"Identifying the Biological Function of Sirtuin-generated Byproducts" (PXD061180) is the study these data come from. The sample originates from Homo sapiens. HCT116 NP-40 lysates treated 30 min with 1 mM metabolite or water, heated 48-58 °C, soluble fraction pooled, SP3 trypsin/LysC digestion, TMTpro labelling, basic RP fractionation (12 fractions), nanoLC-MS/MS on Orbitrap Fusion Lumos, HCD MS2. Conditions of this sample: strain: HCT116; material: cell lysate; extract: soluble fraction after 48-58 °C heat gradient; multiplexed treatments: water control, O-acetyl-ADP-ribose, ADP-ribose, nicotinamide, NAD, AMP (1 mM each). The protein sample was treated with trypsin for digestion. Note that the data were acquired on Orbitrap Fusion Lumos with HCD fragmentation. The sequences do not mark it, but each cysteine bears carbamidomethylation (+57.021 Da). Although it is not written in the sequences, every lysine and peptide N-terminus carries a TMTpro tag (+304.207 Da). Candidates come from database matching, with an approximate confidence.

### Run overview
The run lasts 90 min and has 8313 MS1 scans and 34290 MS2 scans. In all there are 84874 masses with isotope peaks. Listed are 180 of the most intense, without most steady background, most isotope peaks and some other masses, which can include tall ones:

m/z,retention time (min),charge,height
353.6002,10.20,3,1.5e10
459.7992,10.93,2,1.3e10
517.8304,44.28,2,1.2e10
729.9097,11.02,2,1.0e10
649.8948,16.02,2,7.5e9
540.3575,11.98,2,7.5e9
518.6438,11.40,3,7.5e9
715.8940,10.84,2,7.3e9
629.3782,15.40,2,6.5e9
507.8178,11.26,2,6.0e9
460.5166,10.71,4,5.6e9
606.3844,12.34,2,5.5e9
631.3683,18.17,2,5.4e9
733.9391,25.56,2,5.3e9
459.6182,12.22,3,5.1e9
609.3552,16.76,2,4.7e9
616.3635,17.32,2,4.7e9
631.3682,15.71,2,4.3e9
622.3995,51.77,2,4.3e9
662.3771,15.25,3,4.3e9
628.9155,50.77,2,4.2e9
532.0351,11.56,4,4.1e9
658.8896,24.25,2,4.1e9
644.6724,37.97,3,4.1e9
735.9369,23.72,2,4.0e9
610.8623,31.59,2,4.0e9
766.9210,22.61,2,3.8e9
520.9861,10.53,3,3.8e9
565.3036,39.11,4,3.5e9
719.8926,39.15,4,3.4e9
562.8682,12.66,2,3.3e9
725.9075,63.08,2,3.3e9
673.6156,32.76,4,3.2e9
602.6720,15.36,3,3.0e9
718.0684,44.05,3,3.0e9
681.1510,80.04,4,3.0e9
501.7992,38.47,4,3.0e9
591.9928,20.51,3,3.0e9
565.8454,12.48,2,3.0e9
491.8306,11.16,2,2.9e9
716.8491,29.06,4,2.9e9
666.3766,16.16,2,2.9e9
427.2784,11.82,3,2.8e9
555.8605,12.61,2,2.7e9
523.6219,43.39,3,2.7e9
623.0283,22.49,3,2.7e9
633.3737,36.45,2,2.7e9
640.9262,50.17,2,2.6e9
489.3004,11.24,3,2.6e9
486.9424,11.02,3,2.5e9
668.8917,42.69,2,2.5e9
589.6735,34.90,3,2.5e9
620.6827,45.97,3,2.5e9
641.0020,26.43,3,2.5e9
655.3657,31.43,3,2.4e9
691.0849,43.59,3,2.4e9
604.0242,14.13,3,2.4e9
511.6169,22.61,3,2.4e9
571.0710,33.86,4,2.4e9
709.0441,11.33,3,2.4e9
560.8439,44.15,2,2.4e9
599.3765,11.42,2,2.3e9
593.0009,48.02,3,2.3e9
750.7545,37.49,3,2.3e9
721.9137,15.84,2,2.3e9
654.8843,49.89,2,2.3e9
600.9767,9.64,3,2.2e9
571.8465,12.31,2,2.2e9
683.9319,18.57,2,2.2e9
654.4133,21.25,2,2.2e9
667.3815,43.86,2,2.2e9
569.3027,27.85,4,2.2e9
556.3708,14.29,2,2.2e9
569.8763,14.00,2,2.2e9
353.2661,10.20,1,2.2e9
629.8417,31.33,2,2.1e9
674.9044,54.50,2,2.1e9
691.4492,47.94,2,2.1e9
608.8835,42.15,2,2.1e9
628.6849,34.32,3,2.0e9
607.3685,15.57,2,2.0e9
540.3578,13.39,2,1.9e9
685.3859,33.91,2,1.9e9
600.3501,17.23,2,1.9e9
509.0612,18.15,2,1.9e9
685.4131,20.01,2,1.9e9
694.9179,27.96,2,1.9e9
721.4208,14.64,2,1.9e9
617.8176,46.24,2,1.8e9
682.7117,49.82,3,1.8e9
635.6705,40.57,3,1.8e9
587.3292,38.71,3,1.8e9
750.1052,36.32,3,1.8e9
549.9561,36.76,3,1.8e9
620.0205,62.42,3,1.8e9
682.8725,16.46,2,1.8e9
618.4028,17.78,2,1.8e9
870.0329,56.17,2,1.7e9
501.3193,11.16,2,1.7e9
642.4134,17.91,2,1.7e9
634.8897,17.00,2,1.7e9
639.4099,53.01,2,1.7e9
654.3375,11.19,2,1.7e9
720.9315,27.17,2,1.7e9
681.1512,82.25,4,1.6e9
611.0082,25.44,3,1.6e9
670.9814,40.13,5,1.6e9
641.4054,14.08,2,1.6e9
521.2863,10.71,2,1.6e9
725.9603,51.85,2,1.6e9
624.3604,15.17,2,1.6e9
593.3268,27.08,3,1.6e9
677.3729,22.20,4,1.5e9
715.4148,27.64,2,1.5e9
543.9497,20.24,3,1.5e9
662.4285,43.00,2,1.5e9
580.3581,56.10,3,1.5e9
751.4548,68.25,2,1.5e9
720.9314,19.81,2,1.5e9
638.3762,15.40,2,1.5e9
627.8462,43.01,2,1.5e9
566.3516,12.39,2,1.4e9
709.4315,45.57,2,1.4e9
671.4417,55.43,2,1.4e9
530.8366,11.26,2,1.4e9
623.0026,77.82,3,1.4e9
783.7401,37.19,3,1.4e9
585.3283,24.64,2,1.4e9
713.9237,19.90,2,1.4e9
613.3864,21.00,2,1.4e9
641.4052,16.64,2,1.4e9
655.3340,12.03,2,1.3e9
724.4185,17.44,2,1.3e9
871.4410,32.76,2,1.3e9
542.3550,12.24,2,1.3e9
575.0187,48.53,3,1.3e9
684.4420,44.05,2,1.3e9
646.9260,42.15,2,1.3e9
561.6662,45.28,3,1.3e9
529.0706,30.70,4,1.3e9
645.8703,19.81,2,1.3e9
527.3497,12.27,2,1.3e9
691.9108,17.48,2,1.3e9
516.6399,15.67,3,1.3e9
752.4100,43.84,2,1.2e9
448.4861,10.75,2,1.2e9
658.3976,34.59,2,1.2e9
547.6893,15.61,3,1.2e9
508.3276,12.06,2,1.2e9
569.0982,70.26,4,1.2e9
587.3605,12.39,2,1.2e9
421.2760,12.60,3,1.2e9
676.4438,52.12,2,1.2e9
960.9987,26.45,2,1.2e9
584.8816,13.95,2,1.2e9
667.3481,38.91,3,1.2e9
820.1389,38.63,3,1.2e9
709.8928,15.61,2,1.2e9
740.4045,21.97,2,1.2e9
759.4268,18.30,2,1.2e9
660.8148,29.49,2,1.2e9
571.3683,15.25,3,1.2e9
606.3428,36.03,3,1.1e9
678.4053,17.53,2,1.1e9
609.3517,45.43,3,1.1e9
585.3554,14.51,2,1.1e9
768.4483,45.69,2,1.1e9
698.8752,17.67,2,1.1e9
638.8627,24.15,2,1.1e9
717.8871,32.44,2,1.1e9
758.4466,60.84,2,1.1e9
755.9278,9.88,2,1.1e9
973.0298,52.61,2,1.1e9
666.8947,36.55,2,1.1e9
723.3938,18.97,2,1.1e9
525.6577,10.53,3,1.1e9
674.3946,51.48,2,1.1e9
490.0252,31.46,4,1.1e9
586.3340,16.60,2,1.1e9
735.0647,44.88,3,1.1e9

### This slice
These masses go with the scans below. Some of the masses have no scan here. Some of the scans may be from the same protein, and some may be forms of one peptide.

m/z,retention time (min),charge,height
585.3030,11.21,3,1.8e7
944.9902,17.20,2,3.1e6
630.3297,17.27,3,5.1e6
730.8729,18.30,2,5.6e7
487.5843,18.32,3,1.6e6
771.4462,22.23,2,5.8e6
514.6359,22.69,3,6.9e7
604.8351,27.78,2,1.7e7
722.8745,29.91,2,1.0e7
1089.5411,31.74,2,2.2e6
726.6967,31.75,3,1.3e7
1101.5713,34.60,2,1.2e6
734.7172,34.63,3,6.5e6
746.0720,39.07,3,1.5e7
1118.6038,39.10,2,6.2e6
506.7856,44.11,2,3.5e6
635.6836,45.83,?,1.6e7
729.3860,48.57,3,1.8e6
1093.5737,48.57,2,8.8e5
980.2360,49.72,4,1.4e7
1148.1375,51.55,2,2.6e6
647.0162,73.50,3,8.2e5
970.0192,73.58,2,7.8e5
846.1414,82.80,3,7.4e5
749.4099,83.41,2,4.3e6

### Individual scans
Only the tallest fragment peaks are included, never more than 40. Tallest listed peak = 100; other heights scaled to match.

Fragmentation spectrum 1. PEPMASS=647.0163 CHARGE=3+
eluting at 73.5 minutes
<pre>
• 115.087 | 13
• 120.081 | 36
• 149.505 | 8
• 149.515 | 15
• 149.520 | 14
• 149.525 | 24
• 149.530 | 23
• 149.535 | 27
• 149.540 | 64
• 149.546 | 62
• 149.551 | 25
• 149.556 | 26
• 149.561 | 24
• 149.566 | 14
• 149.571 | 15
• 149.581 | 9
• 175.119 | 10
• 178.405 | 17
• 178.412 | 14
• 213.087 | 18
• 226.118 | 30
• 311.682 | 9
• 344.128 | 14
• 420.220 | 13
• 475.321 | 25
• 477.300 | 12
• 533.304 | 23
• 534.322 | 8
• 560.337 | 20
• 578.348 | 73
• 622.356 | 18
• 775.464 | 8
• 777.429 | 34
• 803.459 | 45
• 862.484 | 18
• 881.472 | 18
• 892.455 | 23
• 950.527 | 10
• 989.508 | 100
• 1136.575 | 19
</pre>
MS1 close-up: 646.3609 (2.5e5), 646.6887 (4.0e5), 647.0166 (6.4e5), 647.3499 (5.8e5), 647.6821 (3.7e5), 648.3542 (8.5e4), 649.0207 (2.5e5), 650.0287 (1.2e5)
Best hit: ATTPQFPDMILSASR (confident)
Ion assignments: {"120.08": "imm F", "175.12": "y1", "213.09": "internal PD", "226.12": "internal PQ", "344.13": "internal PDM", "420.22": "y4", "477.30": "b2", "533.30": "y5", "560.34": "b3-H2O", "578.35": "b3", "775.46": "a5", "777.43": "y7", "803.46": "b5", "892.46": "y8", "950.53": "b6", "989.51": "y9", "1136.58": "y10"}

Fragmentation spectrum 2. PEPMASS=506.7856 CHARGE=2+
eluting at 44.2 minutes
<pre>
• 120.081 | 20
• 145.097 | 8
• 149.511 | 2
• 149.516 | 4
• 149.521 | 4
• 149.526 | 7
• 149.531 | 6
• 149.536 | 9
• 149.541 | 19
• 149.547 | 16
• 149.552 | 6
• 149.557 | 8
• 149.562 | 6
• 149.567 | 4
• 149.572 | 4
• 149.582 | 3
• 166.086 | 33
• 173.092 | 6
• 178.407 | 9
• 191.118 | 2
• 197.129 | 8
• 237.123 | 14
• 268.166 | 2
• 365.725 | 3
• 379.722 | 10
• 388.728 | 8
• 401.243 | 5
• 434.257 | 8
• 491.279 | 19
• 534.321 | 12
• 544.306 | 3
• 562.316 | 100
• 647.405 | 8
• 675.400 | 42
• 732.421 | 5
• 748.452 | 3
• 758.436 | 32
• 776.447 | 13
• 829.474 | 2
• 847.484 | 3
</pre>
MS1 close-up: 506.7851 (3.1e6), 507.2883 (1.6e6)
Best hit: EGALTAF (confident)
Ion assignments: {"120.08": "imm F", "145.10": "internal TA-CO", "166.09": "y1", "173.09": "internal TA", "237.12": "y2", "434.26": "b1", "491.28": "b2", "534.32": "a3", "544.31": "b3-H2O", "562.32": "b3", "647.41": "a4", "675.40": "b4", "748.45": "a5", "758.44": "b5-H2O", "776.45": "b5", "829.47": "b6-H2O", "847.48": "b6"}

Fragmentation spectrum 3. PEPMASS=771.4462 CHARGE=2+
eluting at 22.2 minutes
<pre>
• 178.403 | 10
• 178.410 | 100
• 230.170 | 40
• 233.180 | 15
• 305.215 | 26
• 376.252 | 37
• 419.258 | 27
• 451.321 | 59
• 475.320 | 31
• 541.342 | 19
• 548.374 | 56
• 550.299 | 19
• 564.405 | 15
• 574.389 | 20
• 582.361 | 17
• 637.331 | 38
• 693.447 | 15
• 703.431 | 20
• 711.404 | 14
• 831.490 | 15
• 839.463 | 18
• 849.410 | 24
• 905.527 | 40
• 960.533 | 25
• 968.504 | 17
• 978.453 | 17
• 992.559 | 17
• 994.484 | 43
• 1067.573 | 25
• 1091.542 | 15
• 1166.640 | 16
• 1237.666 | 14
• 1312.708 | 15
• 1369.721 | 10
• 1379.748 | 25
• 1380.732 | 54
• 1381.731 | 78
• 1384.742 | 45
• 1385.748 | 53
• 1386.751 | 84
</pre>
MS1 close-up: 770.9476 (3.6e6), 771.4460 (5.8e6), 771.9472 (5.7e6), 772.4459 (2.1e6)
Best hit: AVVEQEMK (confident)
Ion assignments: {"305.22": "whole tag", "376.25": "b1", "451.32": "y1", "475.32": "b2", "574.39": "b3", "582.36": "y2", "703.43": "b4", "711.40": "y3", "831.49": "b5", "839.46": "y4", "960.53": "b6", "968.50": "y5", "1067.57": "y6", "1166.64": "y7"}

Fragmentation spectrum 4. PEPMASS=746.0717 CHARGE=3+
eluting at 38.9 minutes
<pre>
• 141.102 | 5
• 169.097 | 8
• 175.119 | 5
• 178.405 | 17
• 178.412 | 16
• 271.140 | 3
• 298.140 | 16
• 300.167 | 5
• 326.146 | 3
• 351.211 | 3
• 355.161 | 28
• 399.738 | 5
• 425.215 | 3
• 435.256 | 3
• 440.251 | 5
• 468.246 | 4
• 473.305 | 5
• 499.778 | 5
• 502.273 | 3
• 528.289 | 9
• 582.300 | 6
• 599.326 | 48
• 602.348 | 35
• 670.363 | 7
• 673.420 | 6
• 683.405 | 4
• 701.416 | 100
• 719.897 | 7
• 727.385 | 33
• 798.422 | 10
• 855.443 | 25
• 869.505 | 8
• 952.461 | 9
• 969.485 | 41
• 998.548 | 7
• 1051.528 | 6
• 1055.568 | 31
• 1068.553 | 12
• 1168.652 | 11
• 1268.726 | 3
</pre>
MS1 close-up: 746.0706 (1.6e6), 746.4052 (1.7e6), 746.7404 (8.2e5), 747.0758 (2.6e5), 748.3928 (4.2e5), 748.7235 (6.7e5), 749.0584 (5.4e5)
Best hit: PAEVPAEGLVNGAGAPGGGGVR (confident)
Ion assignments: {"141.10": "internal PA-CO", "169.10": "internal PA", "175.12": "y1", "271.14": "internal VNG", "298.14": "internal PAE", "300.17": "y7++", "326.15": "internal PGGGG", "355.16": "internal PAEG", "425.22": "internal PGGGGV", "468.25": "internal PAEGL", "473.31": "b2", "502.27": "y6", "582.30": "y7-NH3", "599.33": "y7", "602.35": "b3", "670.36": "y8", "673.42": "a4", "683.41": "b4-H2O", "701.42": "b4", "727.39": "y9", "798.42": "y10", "855.44": "y11", "869.51": "b6", "952.46": "y12-NH3", "969.49": "y12", "998.55": "b7", "1051.53": "y13-NH3", "1055.57": "b8", "1068.55": "y13", "1168.65": "b9"}

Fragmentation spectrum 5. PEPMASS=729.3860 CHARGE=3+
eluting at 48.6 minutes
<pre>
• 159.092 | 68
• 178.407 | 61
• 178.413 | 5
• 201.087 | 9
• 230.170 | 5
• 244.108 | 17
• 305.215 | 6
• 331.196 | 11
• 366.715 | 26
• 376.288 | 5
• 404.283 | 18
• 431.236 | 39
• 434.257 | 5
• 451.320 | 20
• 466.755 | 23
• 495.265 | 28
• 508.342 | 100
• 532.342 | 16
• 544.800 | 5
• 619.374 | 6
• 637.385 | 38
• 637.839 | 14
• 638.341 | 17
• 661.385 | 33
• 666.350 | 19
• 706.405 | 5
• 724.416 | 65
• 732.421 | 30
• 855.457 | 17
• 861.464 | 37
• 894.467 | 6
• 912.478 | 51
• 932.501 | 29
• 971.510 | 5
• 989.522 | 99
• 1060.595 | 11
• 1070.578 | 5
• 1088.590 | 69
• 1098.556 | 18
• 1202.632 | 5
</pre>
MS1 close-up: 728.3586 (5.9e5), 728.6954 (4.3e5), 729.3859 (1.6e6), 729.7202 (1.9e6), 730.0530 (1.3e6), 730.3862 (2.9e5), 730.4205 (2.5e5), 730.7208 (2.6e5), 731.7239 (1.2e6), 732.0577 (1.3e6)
Best hit: VQEAEAGVWGMSEGK (confident)
Ion assignments: {"159.09": "imm W", "201.09": "internal EA", "244.11": "internal WG", "305.22": "whole tag", "376.29": "a1", "404.28": "b1", "451.32": "y1", "508.34": "y2", "532.34": "b2", "619.37": "y3-H2O", "637.39": "y3", "661.39": "b3", "706.41": "y4-H2O", "724.42": "y4", "732.42": "b4", "855.46": "y5", "861.46": "b5", "894.47": "y6-H2O", "912.48": "y6", "932.50": "b6", "971.51": "b7-H2O", "989.52": "b7", "1060.60": "a8", "1070.58": "b8-H2O", "1088.59": "b8", "1098.56": "y7"}

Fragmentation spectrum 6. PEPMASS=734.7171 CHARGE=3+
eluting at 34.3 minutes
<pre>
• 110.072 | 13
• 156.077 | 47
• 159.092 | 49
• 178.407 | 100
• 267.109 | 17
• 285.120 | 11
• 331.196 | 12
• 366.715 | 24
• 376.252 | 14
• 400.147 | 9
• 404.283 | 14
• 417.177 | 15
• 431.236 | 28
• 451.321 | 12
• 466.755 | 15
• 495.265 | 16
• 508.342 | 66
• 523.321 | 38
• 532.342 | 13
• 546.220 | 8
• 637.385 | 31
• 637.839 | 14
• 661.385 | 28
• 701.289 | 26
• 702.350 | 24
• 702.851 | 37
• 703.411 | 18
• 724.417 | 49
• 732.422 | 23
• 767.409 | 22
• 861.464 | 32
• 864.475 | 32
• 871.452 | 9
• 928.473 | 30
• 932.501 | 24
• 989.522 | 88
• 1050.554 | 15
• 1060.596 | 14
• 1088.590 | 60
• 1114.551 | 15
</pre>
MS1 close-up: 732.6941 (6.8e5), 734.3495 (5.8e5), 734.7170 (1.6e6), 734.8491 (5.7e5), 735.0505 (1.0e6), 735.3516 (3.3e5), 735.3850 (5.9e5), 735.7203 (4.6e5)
Relative to scan 5, this peptide measures about 15.99 Da heavier. The peaks in common include scan 5's b5, b6, b7, b8, y1, y2, y3 and y4. Shifted by that mass: scan 5's y5 to 871.45, y6 to 928.47, y7 to 1114.55.
Best hit: VQEAEAGVWGM[Oxidation]SEGK (confident)
Ion assignments: {"159.09": "imm W", "404.28": "b1", "451.32": "y1", "508.34": "y2", "532.34": "b2", "637.39": "y3", "661.39": "b3", "724.42": "y4", "732.42": "b4", "861.46": "b5", "864.48": "y6-CH4SO", "871.45": "y5", "928.47": "y6", "932.50": "b6", "989.52": "b7", "1050.55": "y7-CH4SO", "1060.60": "a8", "1088.59": "b8", "1114.55": "y7"}

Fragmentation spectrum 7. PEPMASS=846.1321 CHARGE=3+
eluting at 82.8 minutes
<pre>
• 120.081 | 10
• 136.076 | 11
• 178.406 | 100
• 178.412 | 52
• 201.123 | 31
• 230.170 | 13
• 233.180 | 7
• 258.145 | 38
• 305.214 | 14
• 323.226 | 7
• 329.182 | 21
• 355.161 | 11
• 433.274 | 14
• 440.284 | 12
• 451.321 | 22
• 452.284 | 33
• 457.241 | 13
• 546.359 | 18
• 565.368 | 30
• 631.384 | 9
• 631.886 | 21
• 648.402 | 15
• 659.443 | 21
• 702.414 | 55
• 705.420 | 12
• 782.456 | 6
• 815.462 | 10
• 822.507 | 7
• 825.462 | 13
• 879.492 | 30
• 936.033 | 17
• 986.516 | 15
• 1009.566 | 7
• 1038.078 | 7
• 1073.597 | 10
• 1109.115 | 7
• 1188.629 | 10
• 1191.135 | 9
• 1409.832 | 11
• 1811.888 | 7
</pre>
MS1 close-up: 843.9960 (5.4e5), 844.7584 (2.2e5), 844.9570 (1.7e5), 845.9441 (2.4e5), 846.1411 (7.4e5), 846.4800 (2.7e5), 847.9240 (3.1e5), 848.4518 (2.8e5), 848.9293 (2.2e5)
Best hit: no confident match

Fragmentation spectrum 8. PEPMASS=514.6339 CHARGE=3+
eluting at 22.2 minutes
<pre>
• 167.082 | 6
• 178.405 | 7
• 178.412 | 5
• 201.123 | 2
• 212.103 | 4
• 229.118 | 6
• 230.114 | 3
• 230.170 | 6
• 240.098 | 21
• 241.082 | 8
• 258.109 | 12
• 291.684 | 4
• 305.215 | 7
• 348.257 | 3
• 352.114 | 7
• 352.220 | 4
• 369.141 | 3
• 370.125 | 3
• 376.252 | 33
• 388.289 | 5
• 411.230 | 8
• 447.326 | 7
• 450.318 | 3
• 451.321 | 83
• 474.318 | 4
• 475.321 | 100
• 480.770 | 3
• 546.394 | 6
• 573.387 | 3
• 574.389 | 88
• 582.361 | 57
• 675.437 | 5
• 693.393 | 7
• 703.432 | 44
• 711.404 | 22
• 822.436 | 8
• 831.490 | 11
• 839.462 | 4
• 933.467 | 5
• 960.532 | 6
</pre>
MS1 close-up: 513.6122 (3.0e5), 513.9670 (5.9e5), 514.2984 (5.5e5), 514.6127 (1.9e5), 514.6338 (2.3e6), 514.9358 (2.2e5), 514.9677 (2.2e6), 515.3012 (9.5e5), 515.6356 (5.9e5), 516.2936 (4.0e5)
The same neutral mass as scan 3, at another charge and at about the same time. The peaks in common include that scan's b3, b4, b5, b6, y1, y2, y3 and y4.
Best hit: AVVEQEMK (confident)
Ion assignments: {"201.12": "internal VE-CO", "229.12": "internal VE", "230.11": "internal EQ-CO", "240.10": "internal EQ-H2O", "258.11": "internal EQ", "291.68": "y2++", "305.22": "whole tag", "348.26": "a1", "376.25": "b1", "411.23": "y4-H2O++", "447.33": "a2", "451.32": "y1", "475.32": "b2", "546.39": "a3", "574.39": "b3", "582.36": "y2", "675.44": "a4", "693.39": "y3-H2O", "703.43": "b4", "711.40": "y3", "822.44": "y4-NH3", "831.49": "b5", "839.46": "y4", "960.53": "b6"}

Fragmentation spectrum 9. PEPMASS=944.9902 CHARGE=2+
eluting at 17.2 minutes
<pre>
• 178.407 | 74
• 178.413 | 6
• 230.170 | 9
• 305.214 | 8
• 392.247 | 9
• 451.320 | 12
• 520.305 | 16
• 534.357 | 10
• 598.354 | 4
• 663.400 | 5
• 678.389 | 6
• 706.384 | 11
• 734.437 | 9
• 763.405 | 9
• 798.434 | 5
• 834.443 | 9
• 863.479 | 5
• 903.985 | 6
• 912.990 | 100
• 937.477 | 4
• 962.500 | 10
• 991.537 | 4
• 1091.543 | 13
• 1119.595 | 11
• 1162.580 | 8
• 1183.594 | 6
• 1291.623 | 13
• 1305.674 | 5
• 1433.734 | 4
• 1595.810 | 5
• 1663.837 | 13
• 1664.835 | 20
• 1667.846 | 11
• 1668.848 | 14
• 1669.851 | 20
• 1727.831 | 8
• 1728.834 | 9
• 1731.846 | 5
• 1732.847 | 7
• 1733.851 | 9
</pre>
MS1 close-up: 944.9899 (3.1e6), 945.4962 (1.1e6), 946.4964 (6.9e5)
Best hit: SGAWGAQEAEM[Oxidation]K (confident)
Ion assignments: {"305.21": "whole tag", "392.25": "b1", "451.32": "y1", "520.31": "b3", "534.36": "y2-CH4SO", "598.35": "y2", "663.40": "y3-CH4SO", "678.39": "a4", "706.38": "b4", "734.44": "y4-CH4SO", "763.41": "b5", "798.43": "y4", "834.44": "b6", "863.48": "y5-CH4SO", "912.99": "prec-CH4SO++", "962.50": "b7", "991.54": "y6-CH4SO", "1091.54": "b8", "1119.60": "y8-CH4SO", "1162.58": "b9", "1183.59": "y8", "1291.62": "b10", "1305.67": "y9-CH4SO", "1433.73": "y11-CH4SO"}

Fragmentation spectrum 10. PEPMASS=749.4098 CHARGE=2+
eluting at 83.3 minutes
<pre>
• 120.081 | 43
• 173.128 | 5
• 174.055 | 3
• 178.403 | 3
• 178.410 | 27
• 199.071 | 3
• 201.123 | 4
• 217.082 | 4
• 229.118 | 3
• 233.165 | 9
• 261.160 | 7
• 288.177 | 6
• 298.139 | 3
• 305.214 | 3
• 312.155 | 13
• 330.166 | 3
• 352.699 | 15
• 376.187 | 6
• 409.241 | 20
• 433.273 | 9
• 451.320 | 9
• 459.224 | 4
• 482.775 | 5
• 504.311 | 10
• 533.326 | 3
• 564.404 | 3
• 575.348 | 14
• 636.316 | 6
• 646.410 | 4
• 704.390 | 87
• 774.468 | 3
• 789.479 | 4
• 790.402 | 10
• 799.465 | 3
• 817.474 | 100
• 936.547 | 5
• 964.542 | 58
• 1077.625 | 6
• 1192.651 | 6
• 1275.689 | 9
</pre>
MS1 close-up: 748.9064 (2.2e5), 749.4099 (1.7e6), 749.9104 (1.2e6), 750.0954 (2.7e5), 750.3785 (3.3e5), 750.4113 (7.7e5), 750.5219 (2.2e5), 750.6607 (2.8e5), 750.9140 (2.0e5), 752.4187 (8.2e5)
Best hit: QAAELFLDTVS (confident)
Ion assignments: {"120.08": "imm F", "173.13": "internal TV-CO", "199.07": "internal DT-H2O", "201.12": "internal TV", "217.08": "internal DT", "229.12": "internal LD", "233.17": "internal LF-CO", "261.16": "internal LF", "305.21": "whole tag", "312.16": "internal LDT-H2O", "330.17": "internal LDT", "376.19": "internal FLD", "433.27": "b1", "504.31": "b2", "575.35": "b3", "704.39": "b4", "789.48": "a5", "799.47": "b5-H2O", "817.47": "b5", "936.55": "a6", "964.54": "b6", "1077.63": "b7", "1192.65": "b8", "1275.69": "b9-H2O"}

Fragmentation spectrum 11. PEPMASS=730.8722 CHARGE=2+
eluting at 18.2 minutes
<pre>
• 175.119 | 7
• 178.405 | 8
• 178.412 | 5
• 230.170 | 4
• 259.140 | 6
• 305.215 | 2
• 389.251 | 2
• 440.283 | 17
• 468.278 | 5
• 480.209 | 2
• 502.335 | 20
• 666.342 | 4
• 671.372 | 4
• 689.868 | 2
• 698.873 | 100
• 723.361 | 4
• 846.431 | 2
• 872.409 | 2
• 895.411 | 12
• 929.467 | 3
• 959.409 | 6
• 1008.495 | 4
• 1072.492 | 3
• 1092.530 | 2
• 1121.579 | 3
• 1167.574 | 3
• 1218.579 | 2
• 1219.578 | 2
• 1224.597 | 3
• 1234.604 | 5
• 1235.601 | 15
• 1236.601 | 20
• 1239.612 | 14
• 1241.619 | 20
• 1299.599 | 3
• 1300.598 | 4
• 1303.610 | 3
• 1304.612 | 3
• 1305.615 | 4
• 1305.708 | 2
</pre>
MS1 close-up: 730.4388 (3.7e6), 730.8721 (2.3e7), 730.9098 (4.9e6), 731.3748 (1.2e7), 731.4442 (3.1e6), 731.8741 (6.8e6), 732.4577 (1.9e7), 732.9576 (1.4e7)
Best hit: YM[Oxidation]DNDLITR (confident)
Ion assignments: {"175.12": "y1", "259.14": "y2-NH3", "305.22": "whole tag", "389.25": "y3", "440.28": "a1", "468.28": "b1", "502.34": "y4", "666.34": "b3-CH4SO", "698.87": "prec-CH4SO++", "846.43": "y7", "895.41": "b5-CH4SO", "929.47": "y8-CH4SO", "959.41": "b5", "1008.50": "b6-CH4SO", "1072.49": "b6", "1121.58": "b7-CH4SO", "1167.57": "b7-H2O"}

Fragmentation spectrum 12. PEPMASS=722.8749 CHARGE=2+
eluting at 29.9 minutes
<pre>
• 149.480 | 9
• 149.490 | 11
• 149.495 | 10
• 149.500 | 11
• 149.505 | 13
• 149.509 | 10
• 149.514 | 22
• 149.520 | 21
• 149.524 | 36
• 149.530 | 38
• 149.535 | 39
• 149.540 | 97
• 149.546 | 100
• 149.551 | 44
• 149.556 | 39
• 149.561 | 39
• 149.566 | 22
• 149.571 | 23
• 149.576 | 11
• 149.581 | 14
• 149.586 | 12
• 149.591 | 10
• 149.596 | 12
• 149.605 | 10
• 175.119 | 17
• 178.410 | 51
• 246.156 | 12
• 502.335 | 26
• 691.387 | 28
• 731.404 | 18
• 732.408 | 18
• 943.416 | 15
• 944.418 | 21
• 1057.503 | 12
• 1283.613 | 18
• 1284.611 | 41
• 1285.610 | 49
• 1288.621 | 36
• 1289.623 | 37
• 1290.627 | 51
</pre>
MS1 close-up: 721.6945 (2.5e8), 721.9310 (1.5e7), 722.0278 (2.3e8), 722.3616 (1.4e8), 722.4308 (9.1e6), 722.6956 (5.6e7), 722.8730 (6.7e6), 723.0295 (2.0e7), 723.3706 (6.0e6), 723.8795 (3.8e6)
Relative to scan 11, this peptide measures about 15.99 Da lighter. Recurring here: scan 11's y1 and y4. Moved by the same mass: that scan's b5 to 943.42.
Best hit: YMDNDLITR (tentative)
Ion assignments: {"175.12": "y1", "502.34": "y4", "731.40": "y6", "943.42": "b5"}

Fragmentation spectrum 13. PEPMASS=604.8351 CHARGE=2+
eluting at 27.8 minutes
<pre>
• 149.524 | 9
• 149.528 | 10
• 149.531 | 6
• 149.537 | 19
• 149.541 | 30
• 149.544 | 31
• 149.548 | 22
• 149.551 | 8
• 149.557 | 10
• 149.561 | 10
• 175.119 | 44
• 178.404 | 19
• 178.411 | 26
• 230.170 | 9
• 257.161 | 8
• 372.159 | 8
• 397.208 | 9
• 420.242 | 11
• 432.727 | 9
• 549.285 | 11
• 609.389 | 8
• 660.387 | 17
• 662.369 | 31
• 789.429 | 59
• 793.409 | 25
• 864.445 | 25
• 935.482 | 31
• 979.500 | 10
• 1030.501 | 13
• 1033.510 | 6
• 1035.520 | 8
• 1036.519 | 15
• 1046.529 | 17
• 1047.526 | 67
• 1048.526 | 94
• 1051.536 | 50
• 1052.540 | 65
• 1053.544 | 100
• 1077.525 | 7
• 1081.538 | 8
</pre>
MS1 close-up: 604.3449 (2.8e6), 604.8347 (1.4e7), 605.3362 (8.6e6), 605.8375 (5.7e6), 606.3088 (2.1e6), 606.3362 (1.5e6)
Best hit: DELMAAVR (confident)
Ion assignments: {"175.12": "y1", "257.16": "y2-NH3", "420.24": "b1", "549.29": "b2", "660.39": "y6", "662.37": "b3", "789.43": "y7", "793.41": "b4", "864.45": "b5", "935.48": "b6"}

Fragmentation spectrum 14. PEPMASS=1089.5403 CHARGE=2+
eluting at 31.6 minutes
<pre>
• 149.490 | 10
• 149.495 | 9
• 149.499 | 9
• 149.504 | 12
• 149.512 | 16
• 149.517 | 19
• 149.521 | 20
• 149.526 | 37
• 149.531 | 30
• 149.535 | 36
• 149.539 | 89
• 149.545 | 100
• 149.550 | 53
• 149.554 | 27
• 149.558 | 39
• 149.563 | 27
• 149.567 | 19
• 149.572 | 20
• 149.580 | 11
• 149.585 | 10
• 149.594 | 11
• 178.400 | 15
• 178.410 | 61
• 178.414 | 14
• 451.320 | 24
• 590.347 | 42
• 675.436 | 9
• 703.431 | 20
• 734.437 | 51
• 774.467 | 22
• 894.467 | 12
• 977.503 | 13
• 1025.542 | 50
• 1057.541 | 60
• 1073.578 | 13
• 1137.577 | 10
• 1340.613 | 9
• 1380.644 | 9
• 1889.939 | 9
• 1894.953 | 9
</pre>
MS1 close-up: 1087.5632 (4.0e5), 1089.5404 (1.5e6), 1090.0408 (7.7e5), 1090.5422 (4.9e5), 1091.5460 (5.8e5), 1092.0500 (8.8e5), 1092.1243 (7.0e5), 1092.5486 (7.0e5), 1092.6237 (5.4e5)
Best hit: GLDIAM[Oxidation]TDM[Oxidation]CPGEK (confident)
Ion assignments: {"451.32": "y1", "590.35": "b3", "675.44": "a4", "703.43": "b4", "734.44": "y4", "774.47": "b5", "894.47": "y5", "977.50": "y6-CH4SO", "1057.54": "prec-CH4SO++", "1073.58": "b8-CH4SO", "1137.58": "b8", "1340.61": "y9-CH4SO", "1380.64": "b10-CH4SO"}

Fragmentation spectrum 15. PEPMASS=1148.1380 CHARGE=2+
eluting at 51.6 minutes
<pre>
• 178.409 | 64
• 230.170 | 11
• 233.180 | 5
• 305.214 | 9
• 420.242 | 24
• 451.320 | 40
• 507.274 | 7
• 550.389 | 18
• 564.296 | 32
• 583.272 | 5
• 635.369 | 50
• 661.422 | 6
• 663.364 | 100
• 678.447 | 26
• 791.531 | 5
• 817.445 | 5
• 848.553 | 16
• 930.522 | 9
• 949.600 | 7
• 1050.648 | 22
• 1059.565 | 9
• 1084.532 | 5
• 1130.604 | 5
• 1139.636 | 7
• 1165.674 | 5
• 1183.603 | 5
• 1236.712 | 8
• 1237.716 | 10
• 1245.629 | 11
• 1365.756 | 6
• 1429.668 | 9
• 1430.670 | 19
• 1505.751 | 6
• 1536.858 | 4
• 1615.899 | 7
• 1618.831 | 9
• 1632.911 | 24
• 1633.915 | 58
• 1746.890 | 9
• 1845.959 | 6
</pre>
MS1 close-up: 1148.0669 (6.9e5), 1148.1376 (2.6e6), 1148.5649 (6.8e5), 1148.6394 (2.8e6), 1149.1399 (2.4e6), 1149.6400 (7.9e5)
Best hit: DSGVPGLEADTTGIQVK (confident)
Ion assignments: {"305.21": "whole tag", "420.24": "b1", "451.32": "y1", "507.27": "b2", "550.39": "y2", "564.30": "b3", "583.27": "internal PGLEAD", "635.37": "a4", "661.42": "y3-NH3", "663.36": "b4", "678.45": "y3", "791.53": "y4", "817.45": "b6", "848.55": "y5", "930.52": "b7", "949.60": "y6", "1050.65": "y7", "1059.57": "b8", "1130.60": "b9", "1139.64": "prec-NH3++", "1165.67": "y8", "1236.71": "y9", "1237.72": "y9 M+1", "1245.63": "b10", "1365.76": "y10", "1615.90": "y13-NH3", "1632.91": "y13"}

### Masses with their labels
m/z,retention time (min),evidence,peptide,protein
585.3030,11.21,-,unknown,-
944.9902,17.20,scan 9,SGAWGAQEAEM[Oxidation]K,EHBP1L1
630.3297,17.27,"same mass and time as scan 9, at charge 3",SGAWGAQEAEM[Oxidation]K,EHBP1L1
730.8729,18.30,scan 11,YM[Oxidation]DNDLITR,PSMD6
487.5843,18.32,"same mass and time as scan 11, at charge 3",YM[Oxidation]DNDLITR,PSMD6
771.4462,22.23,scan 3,AVVEQEMK,PSMD6
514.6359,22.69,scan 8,AVVEQEMK,PSMD6
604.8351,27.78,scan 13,DELMAAVR,PSMD6
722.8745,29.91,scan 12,YMDNDLITR (uncertain),"PSMD6, if the peptide is right"
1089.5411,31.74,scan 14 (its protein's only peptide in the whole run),GLDIAM[Oxidation]TDM[Oxidation]CPGEK,FKBP7 (rests on one peptide)
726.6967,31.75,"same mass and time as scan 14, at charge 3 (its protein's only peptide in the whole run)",GLDIAM[Oxidation]TDM[Oxidation]CPGEK,FKBP7 (rests on one peptide)
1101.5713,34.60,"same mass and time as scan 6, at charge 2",VQEAEAGVWGM[Oxidation]SEGK,EHBP1L1
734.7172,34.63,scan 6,VQEAEAGVWGM[Oxidation]SEGK,EHBP1L1
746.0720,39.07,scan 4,PAEVPAEGLVNGAGAPGGGGVR,EHBP1L1
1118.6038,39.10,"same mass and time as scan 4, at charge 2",PAEVPAEGLVNGAGAPGGGGVR,EHBP1L1
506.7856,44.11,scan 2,EGALTAF,PSMD6
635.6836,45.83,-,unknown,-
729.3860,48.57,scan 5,VQEAEAGVWGMSEGK,EHBP1L1
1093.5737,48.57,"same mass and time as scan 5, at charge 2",VQEAEAGVWGMSEGK,EHBP1L1
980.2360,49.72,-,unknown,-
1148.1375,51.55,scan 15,DSGVPGLEADTTGIQVK,EHBP1L1
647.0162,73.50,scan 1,ATTPQFPDMILSASR,RACK1
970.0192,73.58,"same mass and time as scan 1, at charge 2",ATTPQFPDMILSASR,RACK1
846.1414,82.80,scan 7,unknown,-
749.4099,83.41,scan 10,QAAELFLDTVS,PSMD6

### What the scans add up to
- Scans 2, 3, 8, 10, 11 and 13: 5 peptides of 26S proteasome non-ATPase regulatory subunit 6 (PSMD6, Q15008). These scans cover residues 39-46, 118-124, 151-159, 196-206 and 276-283 of its 389 residues. Scan 12 may belong here too.
- Scans 4, 5, 6, 9 and 15: 4 peptides of EH domain-binding protein 1-like protein 1 (EHBP1L1, Q8N3D4). These scans cover residues 783-799, 934-960 and 1231-1252 of its 1523 residues.